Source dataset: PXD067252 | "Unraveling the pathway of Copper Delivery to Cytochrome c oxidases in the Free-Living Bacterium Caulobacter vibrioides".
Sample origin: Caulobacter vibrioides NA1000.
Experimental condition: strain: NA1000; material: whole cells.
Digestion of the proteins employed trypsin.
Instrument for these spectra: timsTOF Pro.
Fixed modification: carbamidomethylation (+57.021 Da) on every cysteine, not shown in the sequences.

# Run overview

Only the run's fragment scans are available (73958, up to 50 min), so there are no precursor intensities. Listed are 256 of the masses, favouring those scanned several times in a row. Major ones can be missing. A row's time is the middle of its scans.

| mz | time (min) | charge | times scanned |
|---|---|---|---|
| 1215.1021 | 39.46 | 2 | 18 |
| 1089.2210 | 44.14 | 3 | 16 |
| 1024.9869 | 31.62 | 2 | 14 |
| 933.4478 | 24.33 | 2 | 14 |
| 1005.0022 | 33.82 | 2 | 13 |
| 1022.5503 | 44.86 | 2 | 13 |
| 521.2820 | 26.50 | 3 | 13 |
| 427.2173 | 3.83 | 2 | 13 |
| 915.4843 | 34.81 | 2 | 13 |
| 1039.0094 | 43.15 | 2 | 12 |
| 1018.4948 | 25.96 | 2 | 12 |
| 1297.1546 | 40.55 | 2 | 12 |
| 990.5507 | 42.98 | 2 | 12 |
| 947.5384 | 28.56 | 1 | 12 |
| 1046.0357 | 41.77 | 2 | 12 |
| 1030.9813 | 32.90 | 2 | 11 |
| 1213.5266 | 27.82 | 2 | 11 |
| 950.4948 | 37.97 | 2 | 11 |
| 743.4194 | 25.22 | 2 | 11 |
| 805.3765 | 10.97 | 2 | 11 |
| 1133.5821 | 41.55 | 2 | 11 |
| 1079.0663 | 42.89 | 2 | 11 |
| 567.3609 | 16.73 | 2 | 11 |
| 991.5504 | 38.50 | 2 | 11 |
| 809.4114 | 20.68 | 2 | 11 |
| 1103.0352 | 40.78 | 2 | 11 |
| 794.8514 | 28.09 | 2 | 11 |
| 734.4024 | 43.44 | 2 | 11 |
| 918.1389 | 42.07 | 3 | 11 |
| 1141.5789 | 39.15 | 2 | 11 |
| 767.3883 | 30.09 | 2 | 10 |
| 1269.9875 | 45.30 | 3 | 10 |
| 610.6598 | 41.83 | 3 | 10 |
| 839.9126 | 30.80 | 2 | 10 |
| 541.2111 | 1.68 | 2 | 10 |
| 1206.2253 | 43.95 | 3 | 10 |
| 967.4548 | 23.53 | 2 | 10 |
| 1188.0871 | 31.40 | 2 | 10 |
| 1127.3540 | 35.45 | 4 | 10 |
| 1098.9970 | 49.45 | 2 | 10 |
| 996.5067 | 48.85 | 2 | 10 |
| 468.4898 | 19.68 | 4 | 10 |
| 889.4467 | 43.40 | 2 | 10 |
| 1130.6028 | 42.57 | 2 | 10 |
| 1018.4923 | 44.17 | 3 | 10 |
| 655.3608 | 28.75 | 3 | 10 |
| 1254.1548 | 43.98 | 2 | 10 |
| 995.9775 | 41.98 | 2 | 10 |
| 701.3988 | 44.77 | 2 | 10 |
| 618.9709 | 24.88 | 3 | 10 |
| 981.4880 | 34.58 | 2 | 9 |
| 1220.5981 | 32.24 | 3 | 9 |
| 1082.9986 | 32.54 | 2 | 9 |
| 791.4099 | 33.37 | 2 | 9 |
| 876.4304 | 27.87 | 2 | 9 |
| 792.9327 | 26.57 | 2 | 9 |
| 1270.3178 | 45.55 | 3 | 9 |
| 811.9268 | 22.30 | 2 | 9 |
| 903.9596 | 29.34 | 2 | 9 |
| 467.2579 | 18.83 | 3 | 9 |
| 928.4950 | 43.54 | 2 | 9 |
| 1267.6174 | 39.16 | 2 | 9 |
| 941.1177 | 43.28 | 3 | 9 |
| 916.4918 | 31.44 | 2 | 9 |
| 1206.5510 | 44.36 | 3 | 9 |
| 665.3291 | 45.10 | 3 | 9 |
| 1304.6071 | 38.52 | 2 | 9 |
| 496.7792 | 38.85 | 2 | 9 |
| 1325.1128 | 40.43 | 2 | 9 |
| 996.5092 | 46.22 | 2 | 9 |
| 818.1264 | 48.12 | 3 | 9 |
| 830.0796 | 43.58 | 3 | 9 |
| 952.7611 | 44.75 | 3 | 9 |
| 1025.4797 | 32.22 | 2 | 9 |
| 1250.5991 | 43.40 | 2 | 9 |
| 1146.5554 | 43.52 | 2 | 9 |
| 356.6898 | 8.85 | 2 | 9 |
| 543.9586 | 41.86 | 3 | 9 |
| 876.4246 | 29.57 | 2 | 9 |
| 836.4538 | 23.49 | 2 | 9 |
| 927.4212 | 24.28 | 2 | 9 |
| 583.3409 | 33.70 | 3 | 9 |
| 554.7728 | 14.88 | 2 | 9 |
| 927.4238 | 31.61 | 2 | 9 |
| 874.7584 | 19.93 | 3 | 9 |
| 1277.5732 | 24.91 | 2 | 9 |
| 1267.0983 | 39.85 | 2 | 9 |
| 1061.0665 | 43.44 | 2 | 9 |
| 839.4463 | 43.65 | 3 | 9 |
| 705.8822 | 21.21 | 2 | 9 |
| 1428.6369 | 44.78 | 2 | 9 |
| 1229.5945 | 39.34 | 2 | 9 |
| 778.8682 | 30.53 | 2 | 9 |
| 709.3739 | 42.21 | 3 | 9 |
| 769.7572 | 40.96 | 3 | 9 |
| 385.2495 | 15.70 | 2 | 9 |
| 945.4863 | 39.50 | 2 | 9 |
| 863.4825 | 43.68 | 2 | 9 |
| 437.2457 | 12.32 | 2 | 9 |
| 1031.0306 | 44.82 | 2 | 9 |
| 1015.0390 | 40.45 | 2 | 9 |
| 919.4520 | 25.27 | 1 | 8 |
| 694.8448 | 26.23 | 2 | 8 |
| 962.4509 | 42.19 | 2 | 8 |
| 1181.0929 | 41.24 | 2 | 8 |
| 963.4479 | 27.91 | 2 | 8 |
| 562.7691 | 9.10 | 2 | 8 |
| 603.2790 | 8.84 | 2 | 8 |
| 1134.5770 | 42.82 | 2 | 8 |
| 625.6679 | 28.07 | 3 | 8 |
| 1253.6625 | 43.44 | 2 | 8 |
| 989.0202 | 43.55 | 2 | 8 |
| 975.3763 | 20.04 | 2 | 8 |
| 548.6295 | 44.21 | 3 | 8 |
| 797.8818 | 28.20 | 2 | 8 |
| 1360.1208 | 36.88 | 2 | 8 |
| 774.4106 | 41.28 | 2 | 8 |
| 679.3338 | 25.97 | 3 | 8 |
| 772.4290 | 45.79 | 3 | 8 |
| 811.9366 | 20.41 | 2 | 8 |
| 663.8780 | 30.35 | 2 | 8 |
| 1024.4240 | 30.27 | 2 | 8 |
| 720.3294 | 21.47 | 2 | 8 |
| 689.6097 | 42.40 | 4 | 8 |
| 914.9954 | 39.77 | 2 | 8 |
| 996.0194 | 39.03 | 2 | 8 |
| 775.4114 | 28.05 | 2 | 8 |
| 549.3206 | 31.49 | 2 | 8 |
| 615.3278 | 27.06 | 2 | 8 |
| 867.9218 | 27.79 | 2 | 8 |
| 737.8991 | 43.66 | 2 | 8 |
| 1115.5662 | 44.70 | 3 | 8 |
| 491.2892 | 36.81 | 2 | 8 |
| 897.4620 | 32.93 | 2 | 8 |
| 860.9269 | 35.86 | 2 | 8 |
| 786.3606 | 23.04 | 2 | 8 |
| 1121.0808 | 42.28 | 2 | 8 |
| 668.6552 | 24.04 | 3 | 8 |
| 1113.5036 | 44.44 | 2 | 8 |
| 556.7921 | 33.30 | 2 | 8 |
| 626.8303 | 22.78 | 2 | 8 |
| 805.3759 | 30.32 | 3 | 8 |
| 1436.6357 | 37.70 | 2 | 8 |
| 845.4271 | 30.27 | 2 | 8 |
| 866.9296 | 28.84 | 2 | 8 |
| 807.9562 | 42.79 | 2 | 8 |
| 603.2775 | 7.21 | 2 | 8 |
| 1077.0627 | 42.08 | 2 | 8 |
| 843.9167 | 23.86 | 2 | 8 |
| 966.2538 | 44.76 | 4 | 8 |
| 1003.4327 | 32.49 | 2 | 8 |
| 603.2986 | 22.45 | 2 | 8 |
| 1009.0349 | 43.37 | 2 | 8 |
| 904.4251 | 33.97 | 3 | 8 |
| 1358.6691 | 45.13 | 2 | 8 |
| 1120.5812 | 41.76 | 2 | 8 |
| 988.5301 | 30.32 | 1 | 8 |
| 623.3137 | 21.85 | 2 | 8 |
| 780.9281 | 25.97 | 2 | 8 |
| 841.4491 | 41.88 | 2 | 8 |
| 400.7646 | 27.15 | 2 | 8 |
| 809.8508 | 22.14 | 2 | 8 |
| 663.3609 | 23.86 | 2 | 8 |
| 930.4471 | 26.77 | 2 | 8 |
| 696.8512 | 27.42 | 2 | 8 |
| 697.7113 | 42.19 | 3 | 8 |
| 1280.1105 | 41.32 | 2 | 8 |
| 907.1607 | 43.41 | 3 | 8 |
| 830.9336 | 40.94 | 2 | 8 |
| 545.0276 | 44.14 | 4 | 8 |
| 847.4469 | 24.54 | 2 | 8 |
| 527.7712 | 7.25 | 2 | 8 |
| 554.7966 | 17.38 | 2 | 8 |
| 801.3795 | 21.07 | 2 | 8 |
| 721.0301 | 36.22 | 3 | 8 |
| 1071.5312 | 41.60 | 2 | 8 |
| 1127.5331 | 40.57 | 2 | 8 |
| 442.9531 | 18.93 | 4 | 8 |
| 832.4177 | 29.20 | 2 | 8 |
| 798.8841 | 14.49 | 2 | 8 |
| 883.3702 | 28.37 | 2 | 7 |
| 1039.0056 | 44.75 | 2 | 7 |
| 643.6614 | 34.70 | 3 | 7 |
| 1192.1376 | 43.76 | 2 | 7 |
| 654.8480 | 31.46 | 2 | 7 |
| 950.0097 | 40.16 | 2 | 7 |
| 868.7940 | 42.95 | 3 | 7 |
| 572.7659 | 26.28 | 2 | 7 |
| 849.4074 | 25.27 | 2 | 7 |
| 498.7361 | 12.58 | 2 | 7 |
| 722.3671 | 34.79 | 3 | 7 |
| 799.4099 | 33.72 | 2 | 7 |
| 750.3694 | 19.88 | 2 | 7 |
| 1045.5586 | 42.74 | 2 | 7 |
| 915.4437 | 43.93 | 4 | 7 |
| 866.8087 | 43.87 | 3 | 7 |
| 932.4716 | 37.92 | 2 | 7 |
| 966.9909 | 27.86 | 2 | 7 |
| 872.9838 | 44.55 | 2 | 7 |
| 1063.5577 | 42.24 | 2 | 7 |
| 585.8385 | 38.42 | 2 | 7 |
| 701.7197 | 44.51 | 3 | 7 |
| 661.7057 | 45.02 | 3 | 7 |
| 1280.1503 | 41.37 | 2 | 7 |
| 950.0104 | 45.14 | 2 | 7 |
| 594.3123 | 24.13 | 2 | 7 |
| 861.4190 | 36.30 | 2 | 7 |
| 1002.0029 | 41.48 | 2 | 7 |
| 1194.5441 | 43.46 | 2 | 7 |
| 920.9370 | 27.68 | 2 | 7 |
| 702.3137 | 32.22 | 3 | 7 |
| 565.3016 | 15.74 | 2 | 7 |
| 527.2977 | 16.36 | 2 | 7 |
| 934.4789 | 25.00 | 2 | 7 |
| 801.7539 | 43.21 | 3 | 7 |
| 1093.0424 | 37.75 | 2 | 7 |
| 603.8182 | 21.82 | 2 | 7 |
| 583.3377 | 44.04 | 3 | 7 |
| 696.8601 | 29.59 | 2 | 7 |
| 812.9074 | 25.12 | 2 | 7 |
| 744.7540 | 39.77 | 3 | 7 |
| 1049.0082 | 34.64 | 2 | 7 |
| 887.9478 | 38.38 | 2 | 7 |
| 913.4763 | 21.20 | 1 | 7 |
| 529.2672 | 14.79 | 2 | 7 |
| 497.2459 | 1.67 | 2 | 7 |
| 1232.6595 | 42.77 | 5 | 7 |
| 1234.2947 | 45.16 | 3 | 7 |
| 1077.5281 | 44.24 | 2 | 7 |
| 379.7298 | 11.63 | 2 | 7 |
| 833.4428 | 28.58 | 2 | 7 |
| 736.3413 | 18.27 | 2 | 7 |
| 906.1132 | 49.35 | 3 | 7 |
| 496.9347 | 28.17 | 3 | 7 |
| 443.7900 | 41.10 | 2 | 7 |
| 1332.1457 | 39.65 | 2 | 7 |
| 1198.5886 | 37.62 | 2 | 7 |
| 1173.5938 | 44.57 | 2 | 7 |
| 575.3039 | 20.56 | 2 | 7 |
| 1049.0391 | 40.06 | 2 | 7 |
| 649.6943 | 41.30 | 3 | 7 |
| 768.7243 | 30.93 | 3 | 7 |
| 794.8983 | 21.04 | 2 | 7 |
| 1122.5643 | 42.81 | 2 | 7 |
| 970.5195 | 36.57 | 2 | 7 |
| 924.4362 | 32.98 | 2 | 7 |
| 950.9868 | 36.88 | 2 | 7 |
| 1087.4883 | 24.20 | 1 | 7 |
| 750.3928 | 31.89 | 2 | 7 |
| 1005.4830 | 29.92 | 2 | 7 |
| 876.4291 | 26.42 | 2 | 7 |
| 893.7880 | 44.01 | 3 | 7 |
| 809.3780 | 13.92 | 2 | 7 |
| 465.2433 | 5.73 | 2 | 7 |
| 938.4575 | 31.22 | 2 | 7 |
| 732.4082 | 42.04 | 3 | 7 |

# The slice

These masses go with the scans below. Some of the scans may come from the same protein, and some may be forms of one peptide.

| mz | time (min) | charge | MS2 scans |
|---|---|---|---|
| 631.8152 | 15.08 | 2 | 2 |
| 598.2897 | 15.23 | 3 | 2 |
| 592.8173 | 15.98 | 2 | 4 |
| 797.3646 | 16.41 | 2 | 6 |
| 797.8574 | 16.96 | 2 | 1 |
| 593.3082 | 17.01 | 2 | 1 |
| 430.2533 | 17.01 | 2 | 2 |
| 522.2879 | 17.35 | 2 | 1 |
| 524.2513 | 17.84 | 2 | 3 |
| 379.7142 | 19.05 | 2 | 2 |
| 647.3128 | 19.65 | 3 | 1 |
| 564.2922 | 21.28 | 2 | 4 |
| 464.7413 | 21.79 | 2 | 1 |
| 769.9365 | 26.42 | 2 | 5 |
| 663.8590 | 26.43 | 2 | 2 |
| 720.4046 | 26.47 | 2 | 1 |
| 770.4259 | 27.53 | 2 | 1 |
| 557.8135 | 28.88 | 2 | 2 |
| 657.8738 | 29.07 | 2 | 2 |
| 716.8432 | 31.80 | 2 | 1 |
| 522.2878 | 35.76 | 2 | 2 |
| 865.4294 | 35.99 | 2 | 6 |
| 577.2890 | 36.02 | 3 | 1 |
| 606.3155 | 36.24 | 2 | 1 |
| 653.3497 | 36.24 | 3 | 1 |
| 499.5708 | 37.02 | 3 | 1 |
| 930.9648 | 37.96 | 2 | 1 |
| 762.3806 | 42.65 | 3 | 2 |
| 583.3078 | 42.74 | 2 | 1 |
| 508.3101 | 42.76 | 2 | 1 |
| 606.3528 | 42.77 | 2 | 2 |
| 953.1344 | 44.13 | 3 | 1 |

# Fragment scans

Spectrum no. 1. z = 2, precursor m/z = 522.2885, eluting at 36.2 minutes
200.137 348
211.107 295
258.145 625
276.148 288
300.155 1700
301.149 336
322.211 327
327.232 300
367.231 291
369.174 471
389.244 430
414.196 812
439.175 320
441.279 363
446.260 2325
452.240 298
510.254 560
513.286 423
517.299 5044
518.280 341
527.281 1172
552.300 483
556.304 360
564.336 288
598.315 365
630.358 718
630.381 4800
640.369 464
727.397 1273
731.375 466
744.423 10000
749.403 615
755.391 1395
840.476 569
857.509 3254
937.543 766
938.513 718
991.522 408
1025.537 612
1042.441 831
Shortlist: {"DALNLAGIEK": "near certain"}
Source protein: Dihydrolipoyllysine-residue succinyltransferase component of 2-oxoglutarate dehydrogenase complex (sucB, A0A0H3C529)
Peak annotations: 258.145 = y2-H2O; 300.155 = b3; 389.244 = y3; 414.196 = b4; 446.260 = y4; 510.254 = b5-NH3; 513.286 = precursor-H2O²⁺; 517.299 = y5; 527.281 = b5; 598.315 = b6; 630.381 = y6; 727.397 = y7-NH3; 744.423 = y7; 840.476 = y8-NH3; 857.509 = y8

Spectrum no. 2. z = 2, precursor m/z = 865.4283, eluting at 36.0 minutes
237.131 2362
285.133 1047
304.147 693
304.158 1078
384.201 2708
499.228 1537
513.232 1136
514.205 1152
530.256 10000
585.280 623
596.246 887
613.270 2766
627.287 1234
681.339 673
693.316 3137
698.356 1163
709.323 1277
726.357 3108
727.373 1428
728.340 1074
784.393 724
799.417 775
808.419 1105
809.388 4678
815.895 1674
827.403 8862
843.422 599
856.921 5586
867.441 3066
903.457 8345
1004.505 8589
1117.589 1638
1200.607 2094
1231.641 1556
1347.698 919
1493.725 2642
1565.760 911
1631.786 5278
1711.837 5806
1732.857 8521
Shortlist: {"VHFDNLTPLYPEER": "near certain"}
Source protein: Transcription termination factor Rho (rho, A0A0H3CG88)
Peak annotations: 237.131 = b2; 285.133 = internal-HF; 304.158 = y2; 384.201 = b3; 499.228 = b4; 513.232 = y4-NH3; 514.205 = internal-HFDN; 530.256 = y4; 585.280 = a5; 596.246 = b5-NH3; 613.270 = b5; 693.316 = y5; 698.356 = a6; 709.323 = b6-NH3; 726.357 = b6; 809.388 = b7-H2O; 815.895 = y13²⁺; 827.403 = b7; 856.921 = precursor-NH3²⁺; 903.457 = y7; 1004.505 = y8; 1117.589 = y9; 1200.607 = b10; 1231.641 = y10; 1493.725 = y12

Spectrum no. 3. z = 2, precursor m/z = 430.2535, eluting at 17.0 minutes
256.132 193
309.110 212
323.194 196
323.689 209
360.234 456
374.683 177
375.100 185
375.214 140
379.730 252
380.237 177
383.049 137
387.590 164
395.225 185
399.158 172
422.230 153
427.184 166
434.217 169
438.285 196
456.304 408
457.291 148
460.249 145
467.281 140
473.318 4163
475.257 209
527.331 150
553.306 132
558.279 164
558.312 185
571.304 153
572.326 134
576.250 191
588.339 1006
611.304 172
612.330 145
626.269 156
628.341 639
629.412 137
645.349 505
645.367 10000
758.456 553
Shortlist: {"TIGDLGKR": "near certain"}
Source protein: Dihydrolipoyllysine-residue succinyltransferase component of 2-oxoglutarate dehydrogenase complex (sucB, A0A0H3C529)
Peak annotations: 323.194 = y6²⁺; 360.234 = y3; 379.730 = y7²⁺; 473.318 = y4; 588.339 = y5; 628.341 = y6-NH3; 645.367 = y6; 758.456 = y7

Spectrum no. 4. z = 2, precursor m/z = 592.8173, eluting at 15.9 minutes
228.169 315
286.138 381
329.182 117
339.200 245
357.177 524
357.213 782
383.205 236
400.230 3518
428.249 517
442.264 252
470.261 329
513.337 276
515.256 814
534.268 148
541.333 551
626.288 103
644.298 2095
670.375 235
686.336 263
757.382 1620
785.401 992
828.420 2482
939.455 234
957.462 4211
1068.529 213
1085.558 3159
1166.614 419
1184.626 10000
Shortlist: {"VKEAIEDPQR": "toss-up", "VKEALEDPQR": "toss-up"}
Source protein: Dihydrolipoyllysine-residue succinyltransferase component of 2-oxoglutarate dehydrogenase complex (sucB, A0A0H3C529)
Peak annotations under the best match: 228.169 = b2; 329.182 = internal-KEA; 339.200 = b3-H2O; 357.213 = b3; 383.205 = y3-NH3; 400.230 = y3; 428.249 = b4; 442.264 = internal-KEAI; 513.337 = a5; 515.256 = y4; 541.333 = b5; 626.288 = y5-H2O; 644.298 = y5; 670.375 = b6; 757.382 = y6; 785.401 = b7; 828.420 = y7; 939.455 = y8-H2O; 957.462 = y8; 1068.529 = y9-NH3; 1085.558 = y9; 1184.626 = precursor

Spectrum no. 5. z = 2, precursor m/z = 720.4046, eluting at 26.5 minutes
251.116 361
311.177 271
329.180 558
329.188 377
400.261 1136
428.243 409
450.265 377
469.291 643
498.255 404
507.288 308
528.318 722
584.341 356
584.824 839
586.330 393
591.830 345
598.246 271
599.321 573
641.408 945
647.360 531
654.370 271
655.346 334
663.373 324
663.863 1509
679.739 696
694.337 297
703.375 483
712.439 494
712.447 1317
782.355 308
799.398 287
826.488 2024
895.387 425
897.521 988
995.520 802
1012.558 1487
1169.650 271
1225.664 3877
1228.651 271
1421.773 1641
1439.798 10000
Shortlist: {"LTGGVDANALQRPK": "near certain"}
Source protein: Transcription termination factor Rho (rho, A0A0H3CG88)
Peak annotations: 311.177 = b4-H2O; 329.180 = b4; 400.261 = y3; 428.243 = b5; 528.318 = y4; 584.824 = y11²⁺; 641.408 = y5; 647.360 = b13²⁺; 655.346 = y13-NH3²⁺; 663.863 = y13²⁺; 712.447 = y6; 782.355 = b9-NH3; 799.398 = b9; 826.488 = y7; 897.521 = y8; 995.520 = y9-NH3; 1012.558 = y9; 1225.664 = y12; 1439.798 = precursor

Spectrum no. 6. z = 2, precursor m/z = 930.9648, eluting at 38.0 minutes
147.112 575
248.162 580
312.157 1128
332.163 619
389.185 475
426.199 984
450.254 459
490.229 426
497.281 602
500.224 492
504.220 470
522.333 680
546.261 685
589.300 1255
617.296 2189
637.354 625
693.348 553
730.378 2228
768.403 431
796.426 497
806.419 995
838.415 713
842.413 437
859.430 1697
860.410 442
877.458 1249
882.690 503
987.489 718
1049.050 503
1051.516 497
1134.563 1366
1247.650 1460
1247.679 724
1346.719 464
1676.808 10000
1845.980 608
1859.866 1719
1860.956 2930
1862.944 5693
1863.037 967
Shortlist: {"AIPDVNAEIDGQ[+0.9840]DVIYK": "toss-up", "AIPDVN[+0.9840]AEIDGQDVIYK": "long shot"}
Source protein: Dihydrolipoyllysine-residue succinyltransferase component of 2-oxoglutarate dehydrogenase complex (sucB, A0A0H3C529), if the peptide is right
Peak annotations under the best match: 147.112 = y1; 312.157 = internal-PDV; 426.199 = internal-PDVN; 522.333 = y4; 617.296 = y11-H2O²⁺; 637.354 = y5; 1051.516 = y9; 1676.808 = y15

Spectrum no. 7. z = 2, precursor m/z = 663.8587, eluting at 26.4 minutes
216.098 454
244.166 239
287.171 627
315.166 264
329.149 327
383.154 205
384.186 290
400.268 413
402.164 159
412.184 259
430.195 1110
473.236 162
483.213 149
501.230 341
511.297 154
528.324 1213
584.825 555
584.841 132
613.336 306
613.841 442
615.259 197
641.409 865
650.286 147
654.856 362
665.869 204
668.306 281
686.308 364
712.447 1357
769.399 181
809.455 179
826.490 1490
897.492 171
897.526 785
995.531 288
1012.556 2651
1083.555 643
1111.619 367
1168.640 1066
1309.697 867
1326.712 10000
Compared with scan 5, the neutral mass is about 113.09 Da lighter. Recurring here: that scan's y3, y4, y5, y6, y7, y8, y9 and y11²⁺. Moved by the same mass: that scan's b9 to 686.308 (b8 here).
Shortlist: {"TGGVDANALQRPK": "near certain"}
Source protein: Transcription termination factor Rho (rho, A0A0H3CG88)
Peak annotations: 216.098 = b3; 244.166 = y2; 287.171 = a4; 315.166 = b4; 400.268 = y3; 412.184 = b5-H2O; 430.195 = b5; 473.236 = a6; 501.230 = b6; 511.297 = y4-NH3; 528.324 = y4; 584.825 = y11²⁺; 613.336 = y12²⁺; 613.841 = y12²⁺ isotope; 641.409 = y5; 654.856 = precursor-H2O²⁺; 668.306 = b8-H2O; 686.308 = b8; 712.447 = y6; 809.455 = y7-NH3; 826.490 = y7; 897.526 = y8; 995.531 = y9-NH3; 1012.556 = y9; 1083.555 = b11; 1111.619 = y10; 1168.640 = y11; 1326.712 = precursor

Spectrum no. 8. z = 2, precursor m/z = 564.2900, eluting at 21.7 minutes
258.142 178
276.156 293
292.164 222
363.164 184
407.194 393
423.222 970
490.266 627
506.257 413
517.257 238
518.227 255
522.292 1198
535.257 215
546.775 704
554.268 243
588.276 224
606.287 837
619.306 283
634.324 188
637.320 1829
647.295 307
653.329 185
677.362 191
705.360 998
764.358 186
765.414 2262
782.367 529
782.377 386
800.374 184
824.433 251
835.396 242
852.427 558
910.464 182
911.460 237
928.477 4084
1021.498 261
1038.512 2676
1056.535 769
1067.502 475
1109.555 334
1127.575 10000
Shortlist: {"AQYKDVFEK": "near certain"}
Source protein: Dihydrolipoyllysine-residue succinyltransferase component of 2-oxoglutarate dehydrogenase complex (sucB, A0A0H3C529)
Peak annotations: 258.142 = y2-H2O; 276.156 = y2; 292.164 = internal-YK; 363.164 = b3; 407.194 = internal-YKD; 423.222 = y3; 490.266 = internal-KDVF; 506.257 = internal-YKDV; 522.292 = y4; 588.276 = b5-H2O; 606.287 = b5; 619.306 = y5-H2O; 637.320 = y5; 677.362 = a6; 705.360 = b6; 765.414 = y6; 824.433 = a7; 835.396 = b7-NH3; 852.427 = b7; 910.464 = y7-H2O; 928.477 = y7; 1056.535 = y8; 1127.575 = precursor

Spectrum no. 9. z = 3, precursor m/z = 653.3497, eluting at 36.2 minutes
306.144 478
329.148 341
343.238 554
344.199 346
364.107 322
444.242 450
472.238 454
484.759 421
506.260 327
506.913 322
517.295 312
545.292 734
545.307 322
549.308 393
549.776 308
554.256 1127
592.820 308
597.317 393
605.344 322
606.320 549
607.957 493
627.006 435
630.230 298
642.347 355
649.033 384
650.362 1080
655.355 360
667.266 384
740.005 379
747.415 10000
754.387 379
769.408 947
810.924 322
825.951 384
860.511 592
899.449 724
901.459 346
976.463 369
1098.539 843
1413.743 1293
Shortlist: {"TKDVTPQEAQLPTFGIGR": "very likely"}
Source protein: DNA helicase RecQ (CCNA_03578, A0A0H3CDG4)
Peak annotations: 306.144 = internal-TFG; 329.148 = internal-QEA; 444.242 = b4; 517.295 = a5; 545.292 = b5; 549.308 = y5; 549.776 = b10²⁺; 554.256 = internal-PQEAQ; 597.317 = b11-H2O²⁺; 606.320 = b11²⁺; 642.347 = b6; 650.362 = y6; 747.415 = y7; 860.511 = y8; 899.449 = b8; 1098.539 = b10; 1413.743 = y13

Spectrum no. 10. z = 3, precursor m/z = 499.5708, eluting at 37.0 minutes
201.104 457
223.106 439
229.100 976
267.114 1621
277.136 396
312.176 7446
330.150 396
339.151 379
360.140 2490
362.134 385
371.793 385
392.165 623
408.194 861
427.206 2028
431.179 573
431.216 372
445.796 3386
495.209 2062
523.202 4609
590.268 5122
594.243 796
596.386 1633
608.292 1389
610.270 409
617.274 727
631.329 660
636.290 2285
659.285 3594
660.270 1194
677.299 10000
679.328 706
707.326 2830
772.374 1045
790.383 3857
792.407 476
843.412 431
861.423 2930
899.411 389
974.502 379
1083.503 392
Shortlist: {"PMMYLALSYDHR": "near certain"}
Source protein: Dihydrolipoyllysine-residue succinyltransferase component of 2-oxoglutarate dehydrogenase complex (sucB, A0A0H3C529)
Peak annotations: 201.104 = a2; 229.100 = b2; 312.176 = y2; 330.150 = y5-H2O²⁺; 339.151 = y5²⁺; 360.140 = b3; 408.194 = internal-MYL; 427.206 = y3; 431.216 = y7²⁺; 495.209 = a4; 523.202 = b4; 590.268 = y4; 608.292 = a5; 636.290 = b5; 659.285 = y5-H2O; 660.270 = y5-NH3; 677.299 = y5; 679.328 = a6; 707.326 = b6; 772.374 = y6-H2O; 790.383 = y6; 843.412 = y7-H2O; 861.423 = y7; 974.502 = y8

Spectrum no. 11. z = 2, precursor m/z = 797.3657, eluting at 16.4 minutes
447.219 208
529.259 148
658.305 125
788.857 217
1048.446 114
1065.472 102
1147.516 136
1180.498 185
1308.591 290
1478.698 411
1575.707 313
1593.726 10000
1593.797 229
Shortlist: {"DGLKDESSSEVADNK": "very likely"}
Source protein: Sec-independent protein translocase protein TatA (tatA, B8GX57)
Peak annotations: 447.219 = y4; 529.259 = b5; 658.305 = b6; 788.857 = precursor-NH3²⁺; 1048.446 = b10; 1065.472 = y10; 1147.516 = b11; 1180.498 = y11; 1308.591 = y12; 1478.698 = y14; 1593.726 = precursor

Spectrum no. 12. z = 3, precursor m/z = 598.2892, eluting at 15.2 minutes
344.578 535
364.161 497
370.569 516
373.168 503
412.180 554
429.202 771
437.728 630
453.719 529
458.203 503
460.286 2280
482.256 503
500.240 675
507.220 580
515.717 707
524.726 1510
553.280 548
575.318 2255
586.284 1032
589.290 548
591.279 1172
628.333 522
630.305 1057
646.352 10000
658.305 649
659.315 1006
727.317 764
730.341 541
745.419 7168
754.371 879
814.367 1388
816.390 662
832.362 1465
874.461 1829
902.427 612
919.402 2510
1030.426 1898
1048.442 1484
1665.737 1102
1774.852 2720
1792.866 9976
Relative to scan 11, the neutral mass is about 199.13 Da heavier. The peaks in common include scan 11's b6 and b10. Moved by the same mass: scan 11's y4 to 646.352 (y6 here).
Shortlist: {"DGLKDESSSEVADNKAK": "very likely"}
Source protein: Sec-independent protein translocase protein TatA (tatA, B8GX57)
Peak annotations: 364.161 = b7-H2O²⁺; 373.168 = b7²⁺; 437.728 = y8²⁺; 460.286 = y4; 515.717 = b10-H2O²⁺; 524.726 = b10²⁺; 575.318 = y5; 628.333 = y6-H2O; 630.305 = a6; 646.352 = y6; 658.305 = b6; 727.317 = b7-H2O; 745.419 = y7; 754.371 = y14²⁺; 814.367 = b8-H2O; 832.362 = b8; 874.461 = y8; 919.402 = b9; 1030.426 = b10-H2O; 1048.442 = b10

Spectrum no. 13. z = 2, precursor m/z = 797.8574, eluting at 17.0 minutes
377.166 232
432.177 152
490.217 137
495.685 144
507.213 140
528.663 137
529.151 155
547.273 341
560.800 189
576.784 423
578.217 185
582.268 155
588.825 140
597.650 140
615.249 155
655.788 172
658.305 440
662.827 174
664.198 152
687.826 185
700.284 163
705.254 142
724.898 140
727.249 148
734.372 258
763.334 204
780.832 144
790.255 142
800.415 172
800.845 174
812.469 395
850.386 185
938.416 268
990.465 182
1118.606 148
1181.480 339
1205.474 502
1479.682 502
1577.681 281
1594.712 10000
Shortlist: no reliable match

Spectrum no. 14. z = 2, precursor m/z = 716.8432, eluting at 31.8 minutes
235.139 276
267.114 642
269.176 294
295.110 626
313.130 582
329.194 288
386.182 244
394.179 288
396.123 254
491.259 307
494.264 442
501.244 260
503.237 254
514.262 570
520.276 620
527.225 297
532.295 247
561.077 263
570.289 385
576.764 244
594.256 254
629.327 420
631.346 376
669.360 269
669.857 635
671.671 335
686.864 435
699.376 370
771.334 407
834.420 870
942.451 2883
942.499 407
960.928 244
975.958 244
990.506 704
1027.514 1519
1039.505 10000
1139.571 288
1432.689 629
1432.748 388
Shortlist: {"MYVPPESPELDR": "very likely"}
Source protein: DNA helicase RecQ (CCNA_03578, A0A0H3CDG4)
Peak annotations: 267.114 = a2; 295.110 = b2; 394.179 = b3; 514.262 = y4-H2O; 629.327 = y5; 942.451 = y8; 1039.505 = y9

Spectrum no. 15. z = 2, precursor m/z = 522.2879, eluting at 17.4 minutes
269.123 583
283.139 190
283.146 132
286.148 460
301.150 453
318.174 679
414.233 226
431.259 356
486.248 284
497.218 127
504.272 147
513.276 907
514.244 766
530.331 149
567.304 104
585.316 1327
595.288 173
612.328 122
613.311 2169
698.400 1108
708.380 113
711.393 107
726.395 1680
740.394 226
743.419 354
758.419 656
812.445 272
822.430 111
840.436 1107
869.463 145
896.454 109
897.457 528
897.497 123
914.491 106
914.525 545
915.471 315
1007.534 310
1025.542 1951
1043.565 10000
Shortlist: {"ERPMVINGK": "near certain"}
Source protein: Dihydrolipoyllysine-residue succinyltransferase component of 2-oxoglutarate dehydrogenase complex (sucB, A0A0H3C529)
Peak annotations: 269.123 = b2-NH3; 286.148 = b2; 301.150 = y3-NH3; 318.174 = y3; 414.233 = y4-NH3; 431.259 = y4; 486.248 = a4; 497.218 = b4-NH3; 513.276 = precursor-H2O²⁺; 514.244 = b4; 530.331 = y5; 585.316 = a5; 613.311 = b5; 698.400 = a6; 708.380 = b6-H2O; 726.395 = b6; 758.419 = y7; 812.445 = a7; 822.430 = b7-H2O; 840.436 = b7; 869.463 = a8; 897.457 = b8; 897.497 = y8-NH3; 914.525 = y8; 1043.565 = precursor

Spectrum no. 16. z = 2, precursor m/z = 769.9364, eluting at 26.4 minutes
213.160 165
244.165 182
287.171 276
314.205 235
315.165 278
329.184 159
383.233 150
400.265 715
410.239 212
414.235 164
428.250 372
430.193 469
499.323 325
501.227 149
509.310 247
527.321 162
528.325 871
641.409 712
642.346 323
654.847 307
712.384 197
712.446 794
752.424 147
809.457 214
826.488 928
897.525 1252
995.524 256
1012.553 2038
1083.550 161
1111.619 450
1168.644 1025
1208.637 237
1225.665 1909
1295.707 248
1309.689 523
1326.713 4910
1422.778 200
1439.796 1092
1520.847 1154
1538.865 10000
Relative to scan 5, this peptide measures about 99.06 Da heavier. The peaks in common include that scan's y3, y4, y5, y6, y7, y8, y9 and y12. Shifted by that mass: that scan's b4 to 428.250 (b5 here).
Shortlist: {"VLTGGVDANALQRPK": "near certain"}
Source protein: Transcription termination factor Rho (rho, A0A0H3CG88)
Peak annotations: 213.160 = b2; 244.165 = y2; 314.205 = b3; 315.165 = internal-TGGV; 329.184 = internal-LTGG; 400.265 = y3; 410.239 = b5-H2O; 428.250 = b5; 499.323 = a6; 509.310 = b6-H2O; 527.321 = b6; 528.325 = y4; 641.409 = y5; 642.346 = b7; 712.446 = y6; 809.457 = y7-NH3; 826.488 = y7; 897.525 = y8; 995.524 = y9-NH3; 1012.553 = y9; 1111.619 = y10; 1168.644 = y11; 1208.637 = y12-NH3; 1225.665 = y12; 1295.707 = b13; 1309.689 = y13-NH3; 1326.713 = y13; 1422.778 = y14-NH3; 1439.796 = y14; 1538.865 = precursor

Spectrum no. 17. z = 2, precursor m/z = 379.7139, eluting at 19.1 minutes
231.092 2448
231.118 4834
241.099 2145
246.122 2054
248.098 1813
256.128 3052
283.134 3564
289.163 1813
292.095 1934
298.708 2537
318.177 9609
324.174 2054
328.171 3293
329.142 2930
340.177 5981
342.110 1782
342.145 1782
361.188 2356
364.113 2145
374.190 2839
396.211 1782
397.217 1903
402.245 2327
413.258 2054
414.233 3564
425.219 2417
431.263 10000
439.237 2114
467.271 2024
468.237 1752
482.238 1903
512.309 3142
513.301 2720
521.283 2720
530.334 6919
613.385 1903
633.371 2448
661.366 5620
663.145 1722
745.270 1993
Against scan 15, this peptide measures about 285.15 Da lighter. Recurring here: that scan's y3, y4 and y5. Shifted by that mass: that scan's b5 to 328.171 (b3 here).
Shortlist: {"PMVINGK": "very likely"}
Source protein: Dihydrolipoyllysine-residue succinyltransferase component of 2-oxoglutarate dehydrogenase complex (sucB, A0A0H3C529)
Peak annotations: 318.177 = y3; 328.171 = b3; 414.233 = y4-NH3; 431.263 = y4; 513.301 = y5-NH3; 530.334 = y5; 661.366 = y6

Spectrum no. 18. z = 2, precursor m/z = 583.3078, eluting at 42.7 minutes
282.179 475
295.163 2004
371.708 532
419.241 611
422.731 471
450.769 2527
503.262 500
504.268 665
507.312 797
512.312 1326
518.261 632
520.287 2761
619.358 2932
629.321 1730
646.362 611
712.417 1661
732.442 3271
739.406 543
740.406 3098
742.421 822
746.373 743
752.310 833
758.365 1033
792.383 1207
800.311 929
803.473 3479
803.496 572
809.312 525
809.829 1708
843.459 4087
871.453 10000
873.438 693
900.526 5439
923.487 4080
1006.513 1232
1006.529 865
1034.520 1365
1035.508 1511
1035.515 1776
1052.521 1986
Shortlist: {"IEIRPMMYL": "near certain"}
Source protein: Dihydrolipoyllysine-residue succinyltransferase component of 2-oxoglutarate dehydrogenase complex (sucB, A0A0H3C529)
Peak annotations: 295.163 = y2; 512.312 = b4; 518.261 = y8-NH3²⁺; 712.417 = a6; 740.406 = b6; 843.459 = a7; 871.453 = b7; 923.487 = y7; 1006.513 = a8; 1034.520 = b8; 1035.508 = y8-NH3; 1052.521 = y8

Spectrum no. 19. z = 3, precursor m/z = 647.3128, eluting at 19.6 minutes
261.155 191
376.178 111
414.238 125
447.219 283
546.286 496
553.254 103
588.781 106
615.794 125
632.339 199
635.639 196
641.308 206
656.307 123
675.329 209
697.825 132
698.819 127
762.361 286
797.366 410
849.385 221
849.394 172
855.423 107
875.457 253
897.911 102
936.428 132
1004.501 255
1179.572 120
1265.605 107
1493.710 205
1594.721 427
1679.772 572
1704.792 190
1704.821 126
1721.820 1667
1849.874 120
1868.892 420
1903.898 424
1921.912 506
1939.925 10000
Compared with scan 11, this peptide measures about 346.20 Da heavier. Shared peaks include that scan's y4. Moved by the same mass: scan 11's b5 to 875.457 (b8 here), b6 to 1004.501 (b9 here), b11 to 1493.710 (b14 here).
Shortlist: {"AFKDGLKDESSSEVADNK": "near certain"}
Source protein: Sec-independent protein translocase protein TatA (tatA, B8GX57)
Peak annotations: 261.155 = y2; 376.178 = y3; 447.219 = y4; 546.286 = y5; 632.339 = b6; 641.308 = precursor-H2O³⁺; 675.329 = y6; 697.825 = b13²⁺; 762.361 = y7; 797.366 = y15²⁺; 849.394 = y8; 875.457 = b8; 936.428 = y9; 1004.501 = b9; 1265.605 = b12; 1493.710 = b14; 1679.772 = b16; 1704.792 = y16-NH3; 1721.820 = y16; 1868.892 = y17; 1939.925 = precursor

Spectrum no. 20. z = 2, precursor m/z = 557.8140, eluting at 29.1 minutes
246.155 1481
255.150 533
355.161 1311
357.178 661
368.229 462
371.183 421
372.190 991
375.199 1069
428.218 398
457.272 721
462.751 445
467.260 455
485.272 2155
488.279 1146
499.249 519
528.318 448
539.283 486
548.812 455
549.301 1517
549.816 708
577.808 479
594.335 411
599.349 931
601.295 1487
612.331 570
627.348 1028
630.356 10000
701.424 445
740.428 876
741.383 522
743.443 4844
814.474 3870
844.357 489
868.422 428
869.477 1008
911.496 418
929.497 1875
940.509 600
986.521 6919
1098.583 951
Shortlist: {"KGDALAALEAR": "near certain"}
Source protein: Dihydrolipoyllysine-residue succinyltransferase component of 2-oxoglutarate dehydrogenase complex (sucB, A0A0H3C529)
Peak annotations: 246.155 = y2; 355.161 = b4-NH3; 357.178 = internal-GDAL; 372.190 = b4; 375.199 = y3; 467.260 = b5-H2O; 485.272 = b5; 488.279 = y4; 539.283 = b6-NH3; 548.812 = precursor-H2O²⁺; 549.301 = precursor-NH3²⁺; 599.349 = a7; 627.348 = b7; 630.356 = y6; 740.428 = b8; 743.443 = y7; 814.474 = y8; 869.477 = b9; 911.496 = y9-H2O; 929.497 = y9; 940.509 = b10; 986.521 = y10

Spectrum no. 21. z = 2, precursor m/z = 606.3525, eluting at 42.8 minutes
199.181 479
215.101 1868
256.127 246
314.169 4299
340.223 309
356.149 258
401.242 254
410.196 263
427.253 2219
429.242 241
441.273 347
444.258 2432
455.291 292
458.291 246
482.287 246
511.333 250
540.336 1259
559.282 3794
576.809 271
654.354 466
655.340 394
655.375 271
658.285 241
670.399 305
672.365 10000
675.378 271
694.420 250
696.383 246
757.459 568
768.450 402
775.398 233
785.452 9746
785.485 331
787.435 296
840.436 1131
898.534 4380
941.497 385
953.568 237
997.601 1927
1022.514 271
Shortlist: {"DVVILLDSVT[-18.0106]R": "toss-up", "DVVILLDS[-18.0106]VTR": "long shot"}
Source protein: Transcription termination factor Rho (rho, A0A0H3CG88)
Peak annotations under the best match: 215.101 = b2; 314.169 = b3; 427.253 = b4; 444.258 = y4; 540.336 = b5; 559.282 = y5; 654.354 = y6-H2O; 655.340 = y6-NH3; 672.365 = y6; 768.450 = b7; 785.452 = y7; 898.534 = y8; 997.601 = y9

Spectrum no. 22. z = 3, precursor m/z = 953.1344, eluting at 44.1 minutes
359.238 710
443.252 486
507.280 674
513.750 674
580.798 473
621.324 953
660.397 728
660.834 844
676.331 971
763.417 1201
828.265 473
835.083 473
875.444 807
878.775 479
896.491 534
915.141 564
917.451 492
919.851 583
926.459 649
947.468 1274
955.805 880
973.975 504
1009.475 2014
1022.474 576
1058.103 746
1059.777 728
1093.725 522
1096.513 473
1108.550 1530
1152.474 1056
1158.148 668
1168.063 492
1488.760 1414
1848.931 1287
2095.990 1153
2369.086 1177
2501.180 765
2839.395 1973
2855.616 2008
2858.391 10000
Shortlist: {"LKEAQNSAAMLTTFNEVDMSAVM[+15.9949]ALR": "toss-up", "LKEAQNSAAMLTTFNEVDM[+15.9949]SAVMALR": "long shot"}
Source protein: Dihydrolipoyllysine-residue succinyltransferase component of 2-oxoglutarate dehydrogenase complex (sucB, A0A0H3C529), if the peptide is right
Peak annotations under the best match: 359.238 = y3; 513.750 = b10-H2O²⁺; 621.324 = b12-NH3²⁺; 676.331 = y12²⁺; 763.417 = y7; 875.444 = b16²⁺; 947.468 = precursor-NH3³⁺; 973.975 = b18-NH3²⁺; 1009.475 = y9; 1108.550 = y10; 1168.063 = b22-NH3²⁺; 1488.760 = b14-H2O; 1848.931 = b17

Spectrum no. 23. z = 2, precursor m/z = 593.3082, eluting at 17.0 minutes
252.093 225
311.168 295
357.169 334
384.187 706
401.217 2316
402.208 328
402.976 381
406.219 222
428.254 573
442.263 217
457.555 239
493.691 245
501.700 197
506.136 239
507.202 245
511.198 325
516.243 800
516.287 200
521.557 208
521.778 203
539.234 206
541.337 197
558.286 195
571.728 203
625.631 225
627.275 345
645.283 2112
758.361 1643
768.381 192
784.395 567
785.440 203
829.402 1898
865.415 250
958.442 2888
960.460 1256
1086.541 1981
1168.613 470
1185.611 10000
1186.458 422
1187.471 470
Shortlist: {"VKEAIEDPQ[+0.9840]R": "toss-up", "VKEALEDPQ[+0.9840]R": "toss-up"}
Source protein: Dihydrolipoyllysine-residue succinyltransferase component of 2-oxoglutarate dehydrogenase complex (sucB, A0A0H3C529)
Peak annotations under the best match: 384.187 = y3-NH3; 401.217 = y3; 428.254 = b4; 442.263 = internal-KEAI; 516.243 = y4; 541.337 = b5; 627.275 = y5-H2O; 645.283 = y5; 758.361 = y6; 768.381 = b7-NH3; 829.402 = y7; 865.415 = b8-NH3; 958.442 = y8; 1086.541 = y9; 1185.611 = precursor

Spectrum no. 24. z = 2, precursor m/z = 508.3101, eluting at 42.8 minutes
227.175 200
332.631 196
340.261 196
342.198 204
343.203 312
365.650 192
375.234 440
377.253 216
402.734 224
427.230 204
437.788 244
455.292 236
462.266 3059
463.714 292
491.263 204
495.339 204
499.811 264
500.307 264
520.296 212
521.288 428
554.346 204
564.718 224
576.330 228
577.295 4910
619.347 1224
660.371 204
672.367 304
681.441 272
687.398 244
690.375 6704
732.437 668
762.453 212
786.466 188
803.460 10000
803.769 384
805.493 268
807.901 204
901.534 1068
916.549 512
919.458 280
Shortlist: {"VILLDSVTR": "near certain"}
Source protein: Transcription termination factor Rho (rho, A0A0H3CG88)
Peak annotations: 227.175 = internal-IL; 340.261 = internal-ILL; 375.234 = y3; 462.266 = y4; 577.295 = y5; 672.367 = y6-H2O; 690.375 = y6; 803.460 = y7; 916.549 = y8

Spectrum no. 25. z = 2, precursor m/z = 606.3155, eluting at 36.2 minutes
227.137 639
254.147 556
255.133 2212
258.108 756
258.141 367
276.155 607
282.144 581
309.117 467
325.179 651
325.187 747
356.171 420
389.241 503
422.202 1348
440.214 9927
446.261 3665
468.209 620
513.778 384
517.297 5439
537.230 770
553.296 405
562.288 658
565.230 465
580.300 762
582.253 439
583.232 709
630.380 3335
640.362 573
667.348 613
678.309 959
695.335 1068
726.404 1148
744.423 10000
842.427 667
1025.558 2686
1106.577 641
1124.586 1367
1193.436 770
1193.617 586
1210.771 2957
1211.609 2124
Relative to scan 1, this peptide measures about 168.05 Da heavier. Shared peaks include that scan's y3, y4, y5, y6 and y7. Moved by the same mass: that scan's b3 to 468.209 (b5 here), b4 to 582.253 (b6 here), b5 to 695.335 (b7 here), y8 to 1025.558 (y10 here).
Shortlist: {"DAD[-18.0106]ALNLAGIEK": "likely", "D[-18.0106]ADALNLAGIEK": "long shot"}
Source protein: Dihydrolipoyllysine-residue succinyltransferase component of 2-oxoglutarate dehydrogenase complex (sucB, A0A0H3C529)
Peak annotations under the best match: 258.141 = y2-H2O; 276.155 = y2; 282.144 = internal-D[-18.0106]AL; 389.241 = y3; 440.214 = a5; 446.261 = y4; 468.209 = b5; 517.297 = y5; 565.230 = b6-NH3; 582.253 = b6; 630.380 = y6; 678.309 = b7-NH3; 695.335 = b7; 726.404 = y7-H2O; 744.423 = y7; 1025.558 = y10

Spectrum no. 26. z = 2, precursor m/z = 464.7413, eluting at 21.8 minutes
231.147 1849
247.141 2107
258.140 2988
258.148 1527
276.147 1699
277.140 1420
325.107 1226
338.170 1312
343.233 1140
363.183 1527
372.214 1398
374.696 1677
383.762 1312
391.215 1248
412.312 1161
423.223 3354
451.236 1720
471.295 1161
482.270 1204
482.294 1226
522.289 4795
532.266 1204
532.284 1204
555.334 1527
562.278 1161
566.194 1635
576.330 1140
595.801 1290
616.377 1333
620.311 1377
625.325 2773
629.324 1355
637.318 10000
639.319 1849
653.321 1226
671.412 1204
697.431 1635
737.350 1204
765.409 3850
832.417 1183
Compared with scan 8, this peptide measures about 199.10 Da lighter. Recurring here: scan 8's y3, y4, y5 and y6. Shifted by that mass: scan 8's b7 to 653.321 (b5 here).
Shortlist: {"YKDVFEK": "near certain"}
Source protein: Dihydrolipoyllysine-residue succinyltransferase component of 2-oxoglutarate dehydrogenase complex (sucB, A0A0H3C529)
Peak annotations: 258.148 = y2-H2O; 374.696 = y6-NH3²⁺; 423.223 = y3; 522.289 = y4; 637.318 = y5; 653.321 = b5; 765.409 = y6

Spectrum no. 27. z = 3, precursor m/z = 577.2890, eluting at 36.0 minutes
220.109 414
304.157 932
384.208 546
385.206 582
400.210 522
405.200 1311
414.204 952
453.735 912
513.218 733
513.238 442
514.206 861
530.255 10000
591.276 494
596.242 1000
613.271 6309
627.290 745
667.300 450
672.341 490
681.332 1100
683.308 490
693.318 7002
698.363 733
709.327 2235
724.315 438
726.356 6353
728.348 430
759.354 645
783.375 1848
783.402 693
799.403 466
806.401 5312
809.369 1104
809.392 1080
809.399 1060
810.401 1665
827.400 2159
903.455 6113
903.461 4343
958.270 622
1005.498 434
The same neutral mass as scan 2, at another charge and at about the same time. Shared peaks include that scan's b5, b6, b7, y2, y4, y5 and y7.
Shortlist: {"VHFDNLTPLYPEER": "near certain"}
Source protein: Transcription termination factor Rho (rho, A0A0H3CG88)
Peak annotations: 304.157 = y2; 405.200 = b7-H2O²⁺; 414.204 = b7²⁺; 514.206 = internal-HFDN; 530.255 = y4; 596.242 = b5-NH3; 613.271 = b5; 693.318 = y5; 698.363 = a6; 709.327 = b6-NH3; 726.356 = b6; 799.403 = a7; 806.401 = y6; 809.392 = b7-H2O; 827.400 = b7; 903.455 = y7

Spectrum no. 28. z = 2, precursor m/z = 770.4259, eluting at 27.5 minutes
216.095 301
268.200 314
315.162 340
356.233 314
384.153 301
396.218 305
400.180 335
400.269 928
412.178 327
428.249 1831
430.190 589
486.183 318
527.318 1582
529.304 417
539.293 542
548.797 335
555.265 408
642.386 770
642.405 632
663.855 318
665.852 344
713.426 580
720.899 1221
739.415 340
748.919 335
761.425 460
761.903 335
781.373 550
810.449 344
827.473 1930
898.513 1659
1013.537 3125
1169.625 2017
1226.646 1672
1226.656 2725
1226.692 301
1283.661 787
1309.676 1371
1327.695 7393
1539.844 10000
Relative to scan 16, this peptide measures about 0.98 Da heavier. Shared peaks include that scan's b5, b6 and y3. Shifted by that mass: that scan's y4 to 529.304, y5 to 642.386, y6 to 713.426, y7 to 827.473, y8 to 898.513.
Shortlist: {"VLTGGVDANALQ[+0.9840]RPK": "very likely"}
Source protein: Transcription termination factor Rho (rho, A0A0H3CG88)
Peak annotations: 216.095 = internal-TGG; 400.180 = internal-VDAN; 400.269 = y3; 428.249 = b5; 527.318 = b6; 529.304 = y4; 642.386 = y5; 713.426 = y6; 720.899 = y14²⁺; 761.425 = precursor-H2O²⁺; 810.449 = y7-NH3; 827.473 = y7; 898.513 = y8; 1013.537 = y9; 1169.625 = y11; 1226.646 = y12; 1309.676 = y13-H2O; 1327.695 = y13; 1539.844 = precursor

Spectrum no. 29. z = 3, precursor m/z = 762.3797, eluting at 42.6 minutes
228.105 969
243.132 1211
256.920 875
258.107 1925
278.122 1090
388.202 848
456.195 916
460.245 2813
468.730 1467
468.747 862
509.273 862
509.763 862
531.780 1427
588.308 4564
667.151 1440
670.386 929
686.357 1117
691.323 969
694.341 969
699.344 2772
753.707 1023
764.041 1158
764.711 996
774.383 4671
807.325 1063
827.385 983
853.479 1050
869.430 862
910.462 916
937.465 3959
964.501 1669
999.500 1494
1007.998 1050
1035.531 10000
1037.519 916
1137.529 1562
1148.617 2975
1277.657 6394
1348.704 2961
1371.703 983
Shortlist: {"YVIHADPPAAIEAYWQEVGR": "very likely"}
Source protein: DNA helicase RecQ (CCNA_03578, A0A0H3CDG4)
Peak annotations: 258.107 = internal-QE; 460.245 = y4; 588.308 = y5; 699.344 = b6; 774.383 = y6; 937.465 = y7; 964.501 = b9; 1035.531 = b10; 1137.529 = y9; 1148.617 = b11; 1277.657 = b12; 1348.704 = b13

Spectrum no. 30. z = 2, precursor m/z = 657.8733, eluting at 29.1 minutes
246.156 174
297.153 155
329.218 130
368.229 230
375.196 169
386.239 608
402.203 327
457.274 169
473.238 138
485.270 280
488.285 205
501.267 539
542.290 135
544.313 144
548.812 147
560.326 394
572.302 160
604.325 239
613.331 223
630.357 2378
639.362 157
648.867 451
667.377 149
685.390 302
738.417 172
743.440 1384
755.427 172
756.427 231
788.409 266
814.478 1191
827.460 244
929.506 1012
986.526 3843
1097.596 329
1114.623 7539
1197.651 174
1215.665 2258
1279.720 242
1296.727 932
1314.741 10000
Compared with scan 20, this peptide measures about 200.12 Da heavier. Recurring here: that scan's y2, y3, y4, y6, y7, y8, y9 and y10. Moved by the same mass: scan 20's b4 to 572.302 (b6 here), b5 to 685.390 (b7 here), b7 to 827.460 (b9 here).
Shortlist: {"VTKGDALAALEAR": "near certain"}
Source protein: Dihydrolipoyllysine-residue succinyltransferase component of 2-oxoglutarate dehydrogenase complex (sucB, A0A0H3C529)
Peak annotations: 246.156 = y2; 329.218 = b3; 368.229 = b4-H2O; 375.196 = y3; 386.239 = b4; 488.285 = y4; 501.267 = b5; 542.290 = y5-NH3; 548.812 = y11-H2O²⁺; 572.302 = b6; 613.331 = y6-NH3; 630.357 = y6; 648.867 = precursor-H2O²⁺; 667.377 = b7-H2O; 685.390 = b7; 738.417 = b8-H2O; 743.440 = y7; 756.427 = b8; 814.478 = y8; 827.460 = b9; 929.506 = y9; 986.526 = y10; 1097.596 = y11-NH3; 1114.623 = y11; 1197.651 = y12-H2O; 1215.665 = y12; 1314.741 = precursor

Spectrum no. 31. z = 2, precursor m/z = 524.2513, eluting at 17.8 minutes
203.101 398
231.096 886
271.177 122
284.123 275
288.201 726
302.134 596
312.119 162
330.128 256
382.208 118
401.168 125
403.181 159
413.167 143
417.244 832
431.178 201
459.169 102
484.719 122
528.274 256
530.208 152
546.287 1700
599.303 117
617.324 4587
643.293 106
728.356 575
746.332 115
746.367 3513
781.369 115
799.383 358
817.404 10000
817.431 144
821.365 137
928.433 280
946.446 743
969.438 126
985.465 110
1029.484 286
Shortlist: {"TEAEAEELR": "near certain"}
Source protein: Sec-independent protein translocase protein TatA (tatA, B8GX57)
Peak annotations: 203.101 = a2; 231.096 = b2; 271.177 = y2-NH3; 284.123 = b3-H2O; 288.201 = y2; 302.134 = b3; 312.119 = internal-EAE-H2O; 330.128 = internal-EAE; 401.168 = internal-EAEA; 403.181 = a4; 413.167 = b4-H2O; 417.244 = y3; 431.178 = b4; 459.169 = internal-EAEE; 528.274 = y4-H2O; 546.287 = y4; 617.324 = y5; 728.356 = y6-H2O; 746.367 = y6; 817.404 = y7; 928.433 = y8-H2O; 946.446 = y8

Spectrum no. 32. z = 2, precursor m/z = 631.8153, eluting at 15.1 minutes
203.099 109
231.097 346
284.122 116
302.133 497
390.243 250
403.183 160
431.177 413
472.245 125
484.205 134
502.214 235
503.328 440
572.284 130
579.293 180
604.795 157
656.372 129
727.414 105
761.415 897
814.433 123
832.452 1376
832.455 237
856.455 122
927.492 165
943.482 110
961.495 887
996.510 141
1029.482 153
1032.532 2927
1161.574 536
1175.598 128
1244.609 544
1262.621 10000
Relative to scan 31, the neutral mass is about 215.13 Da heavier. Shared peaks include that scan's b2, b3 and b4. Shifted by that mass: scan 31's y2 to 503.328 (y4 here), y4 to 761.415 (y6 here), y5 to 832.452 (y7 here), y6 to 961.495 (y8 here), y7 to 1032.532 (y9 here).
Shortlist: {"TEAEAEELRKS": "near certain"}
Source protein: Sec-independent protein translocase protein TatA (tatA, B8GX57)
Peak annotations: 231.097 = b2; 284.122 = b3-H2O; 302.133 = b3; 390.243 = y3; 403.183 = a4; 431.177 = b4; 472.245 = y8-H2O²⁺; 484.205 = b5-H2O; 502.214 = b5; 503.328 = y4; 572.284 = y10-H2O²⁺; 579.293 = b10²⁺; 761.415 = y6; 814.433 = y7-H2O; 832.452 = y7; 943.482 = y8-H2O; 961.495 = y8; 1029.482 = b9; 1032.532 = y9; 1161.574 = y10; 1262.621 = precursor

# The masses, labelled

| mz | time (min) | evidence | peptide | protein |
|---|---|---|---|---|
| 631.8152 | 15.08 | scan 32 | TEAEAEELRKS | tatA |
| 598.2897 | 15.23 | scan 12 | DGLKDESSSEVADNKAK | tatA |
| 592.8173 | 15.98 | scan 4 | VKEAIEDPQR (I or L uncertain) | sucB |
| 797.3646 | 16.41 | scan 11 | DGLKDESSSEVADNK | tatA |
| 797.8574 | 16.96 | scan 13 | unassigned | - |
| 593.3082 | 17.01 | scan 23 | VKEAIEDPQ[+0.9840]R (I or L uncertain) | sucB |
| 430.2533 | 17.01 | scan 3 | TIGDLGKR | sucB |
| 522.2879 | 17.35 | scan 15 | ERPMVINGK | sucB |
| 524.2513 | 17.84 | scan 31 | TEAEAEELR | tatA |
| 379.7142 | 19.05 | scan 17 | PMVINGK | sucB |
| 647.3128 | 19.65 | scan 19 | AFKDGLKDESSSEVADNK | tatA |
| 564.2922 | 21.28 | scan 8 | AQYKDVFEK | sucB |
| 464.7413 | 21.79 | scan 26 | YKDVFEK | sucB |
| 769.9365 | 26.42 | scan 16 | VLTGGVDANALQRPK | rho |
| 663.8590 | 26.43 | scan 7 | TGGVDANALQRPK | rho |
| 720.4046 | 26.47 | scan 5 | LTGGVDANALQRPK | rho |
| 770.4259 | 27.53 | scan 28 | VLTGGVDANALQ[+0.9840]RPK | rho |
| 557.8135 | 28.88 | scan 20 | KGDALAALEAR | sucB |
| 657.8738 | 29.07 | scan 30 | VTKGDALAALEAR | sucB |
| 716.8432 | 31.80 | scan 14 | MYVPPESPELDR | DNA helicase RecQ (A0A0H3CDG4) |
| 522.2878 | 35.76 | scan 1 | DALNLAGIEK | sucB |
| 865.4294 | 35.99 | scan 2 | VHFDNLTPLYPEER | rho |
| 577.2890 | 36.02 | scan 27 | VHFDNLTPLYPEER | rho |
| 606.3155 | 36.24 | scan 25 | DAD[-18.0106]ALNLAGIEK (site uncertain) | sucB |
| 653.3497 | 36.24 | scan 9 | TKDVTPQEAQLPTFGIGR | DNA helicase RecQ (A0A0H3CDG4) |
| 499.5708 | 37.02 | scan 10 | PMMYLALSYDHR | sucB |
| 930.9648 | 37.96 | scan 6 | AIPDVNAEIDGQ[+0.9840]DVIYK (only a guess) | sucB, if the peptide is right |
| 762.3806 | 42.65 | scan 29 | YVIHADPPAAIEAYWQEVGR | DNA helicase RecQ (A0A0H3CDG4) |
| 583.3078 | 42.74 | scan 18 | IEIRPMMYL | sucB |
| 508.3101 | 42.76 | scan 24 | VILLDSVTR | rho |
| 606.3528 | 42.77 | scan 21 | DVVILLDSVT[-18.0106]R (site uncertain) | rho |
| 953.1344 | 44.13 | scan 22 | LKEAQNSAAMLTTFNEVDMSAVM[+15.9949]ALR (only a guess) | sucB, if the peptide is right |

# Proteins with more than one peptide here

- Scans 1, 3, 4, 8, 10, 15, 17, 18, 20, 23, 25, 26 and 30: 12 peptides of Dihydrolipoyllysine-residue succinyltransferase component of 2-oxoglutarate dehydrogenase complex (sucB, A0A0H3C529). These scans cover residues 141-153, 215-223, 283-302, 350-374 and 388-397 of its 402 residues. Scans 6 and 22 may belong here too.
- Scans 2, 5, 7, 16, 21, 24, 27 and 28: 6 peptides of Transcription termination factor Rho (rho, A0A0H3CG88). These scans cover residues 190-203, 318-328 and 343-357 of its 477 residues.
- Scans 9, 14 and 29: 3 peptides of DNA helicase RecQ (CCNA_03578, A0A0H3CDG4). These scans cover residues 1-12, 308-327 and 445-462 of its 615 residues.
- Scans 11, 12, 19, 31 and 32: 5 peptides of Sec-independent protein translocase protein TatA (tatA, B8GX57). These scans cover residues 39-58 and 64-74 of its 74 residues.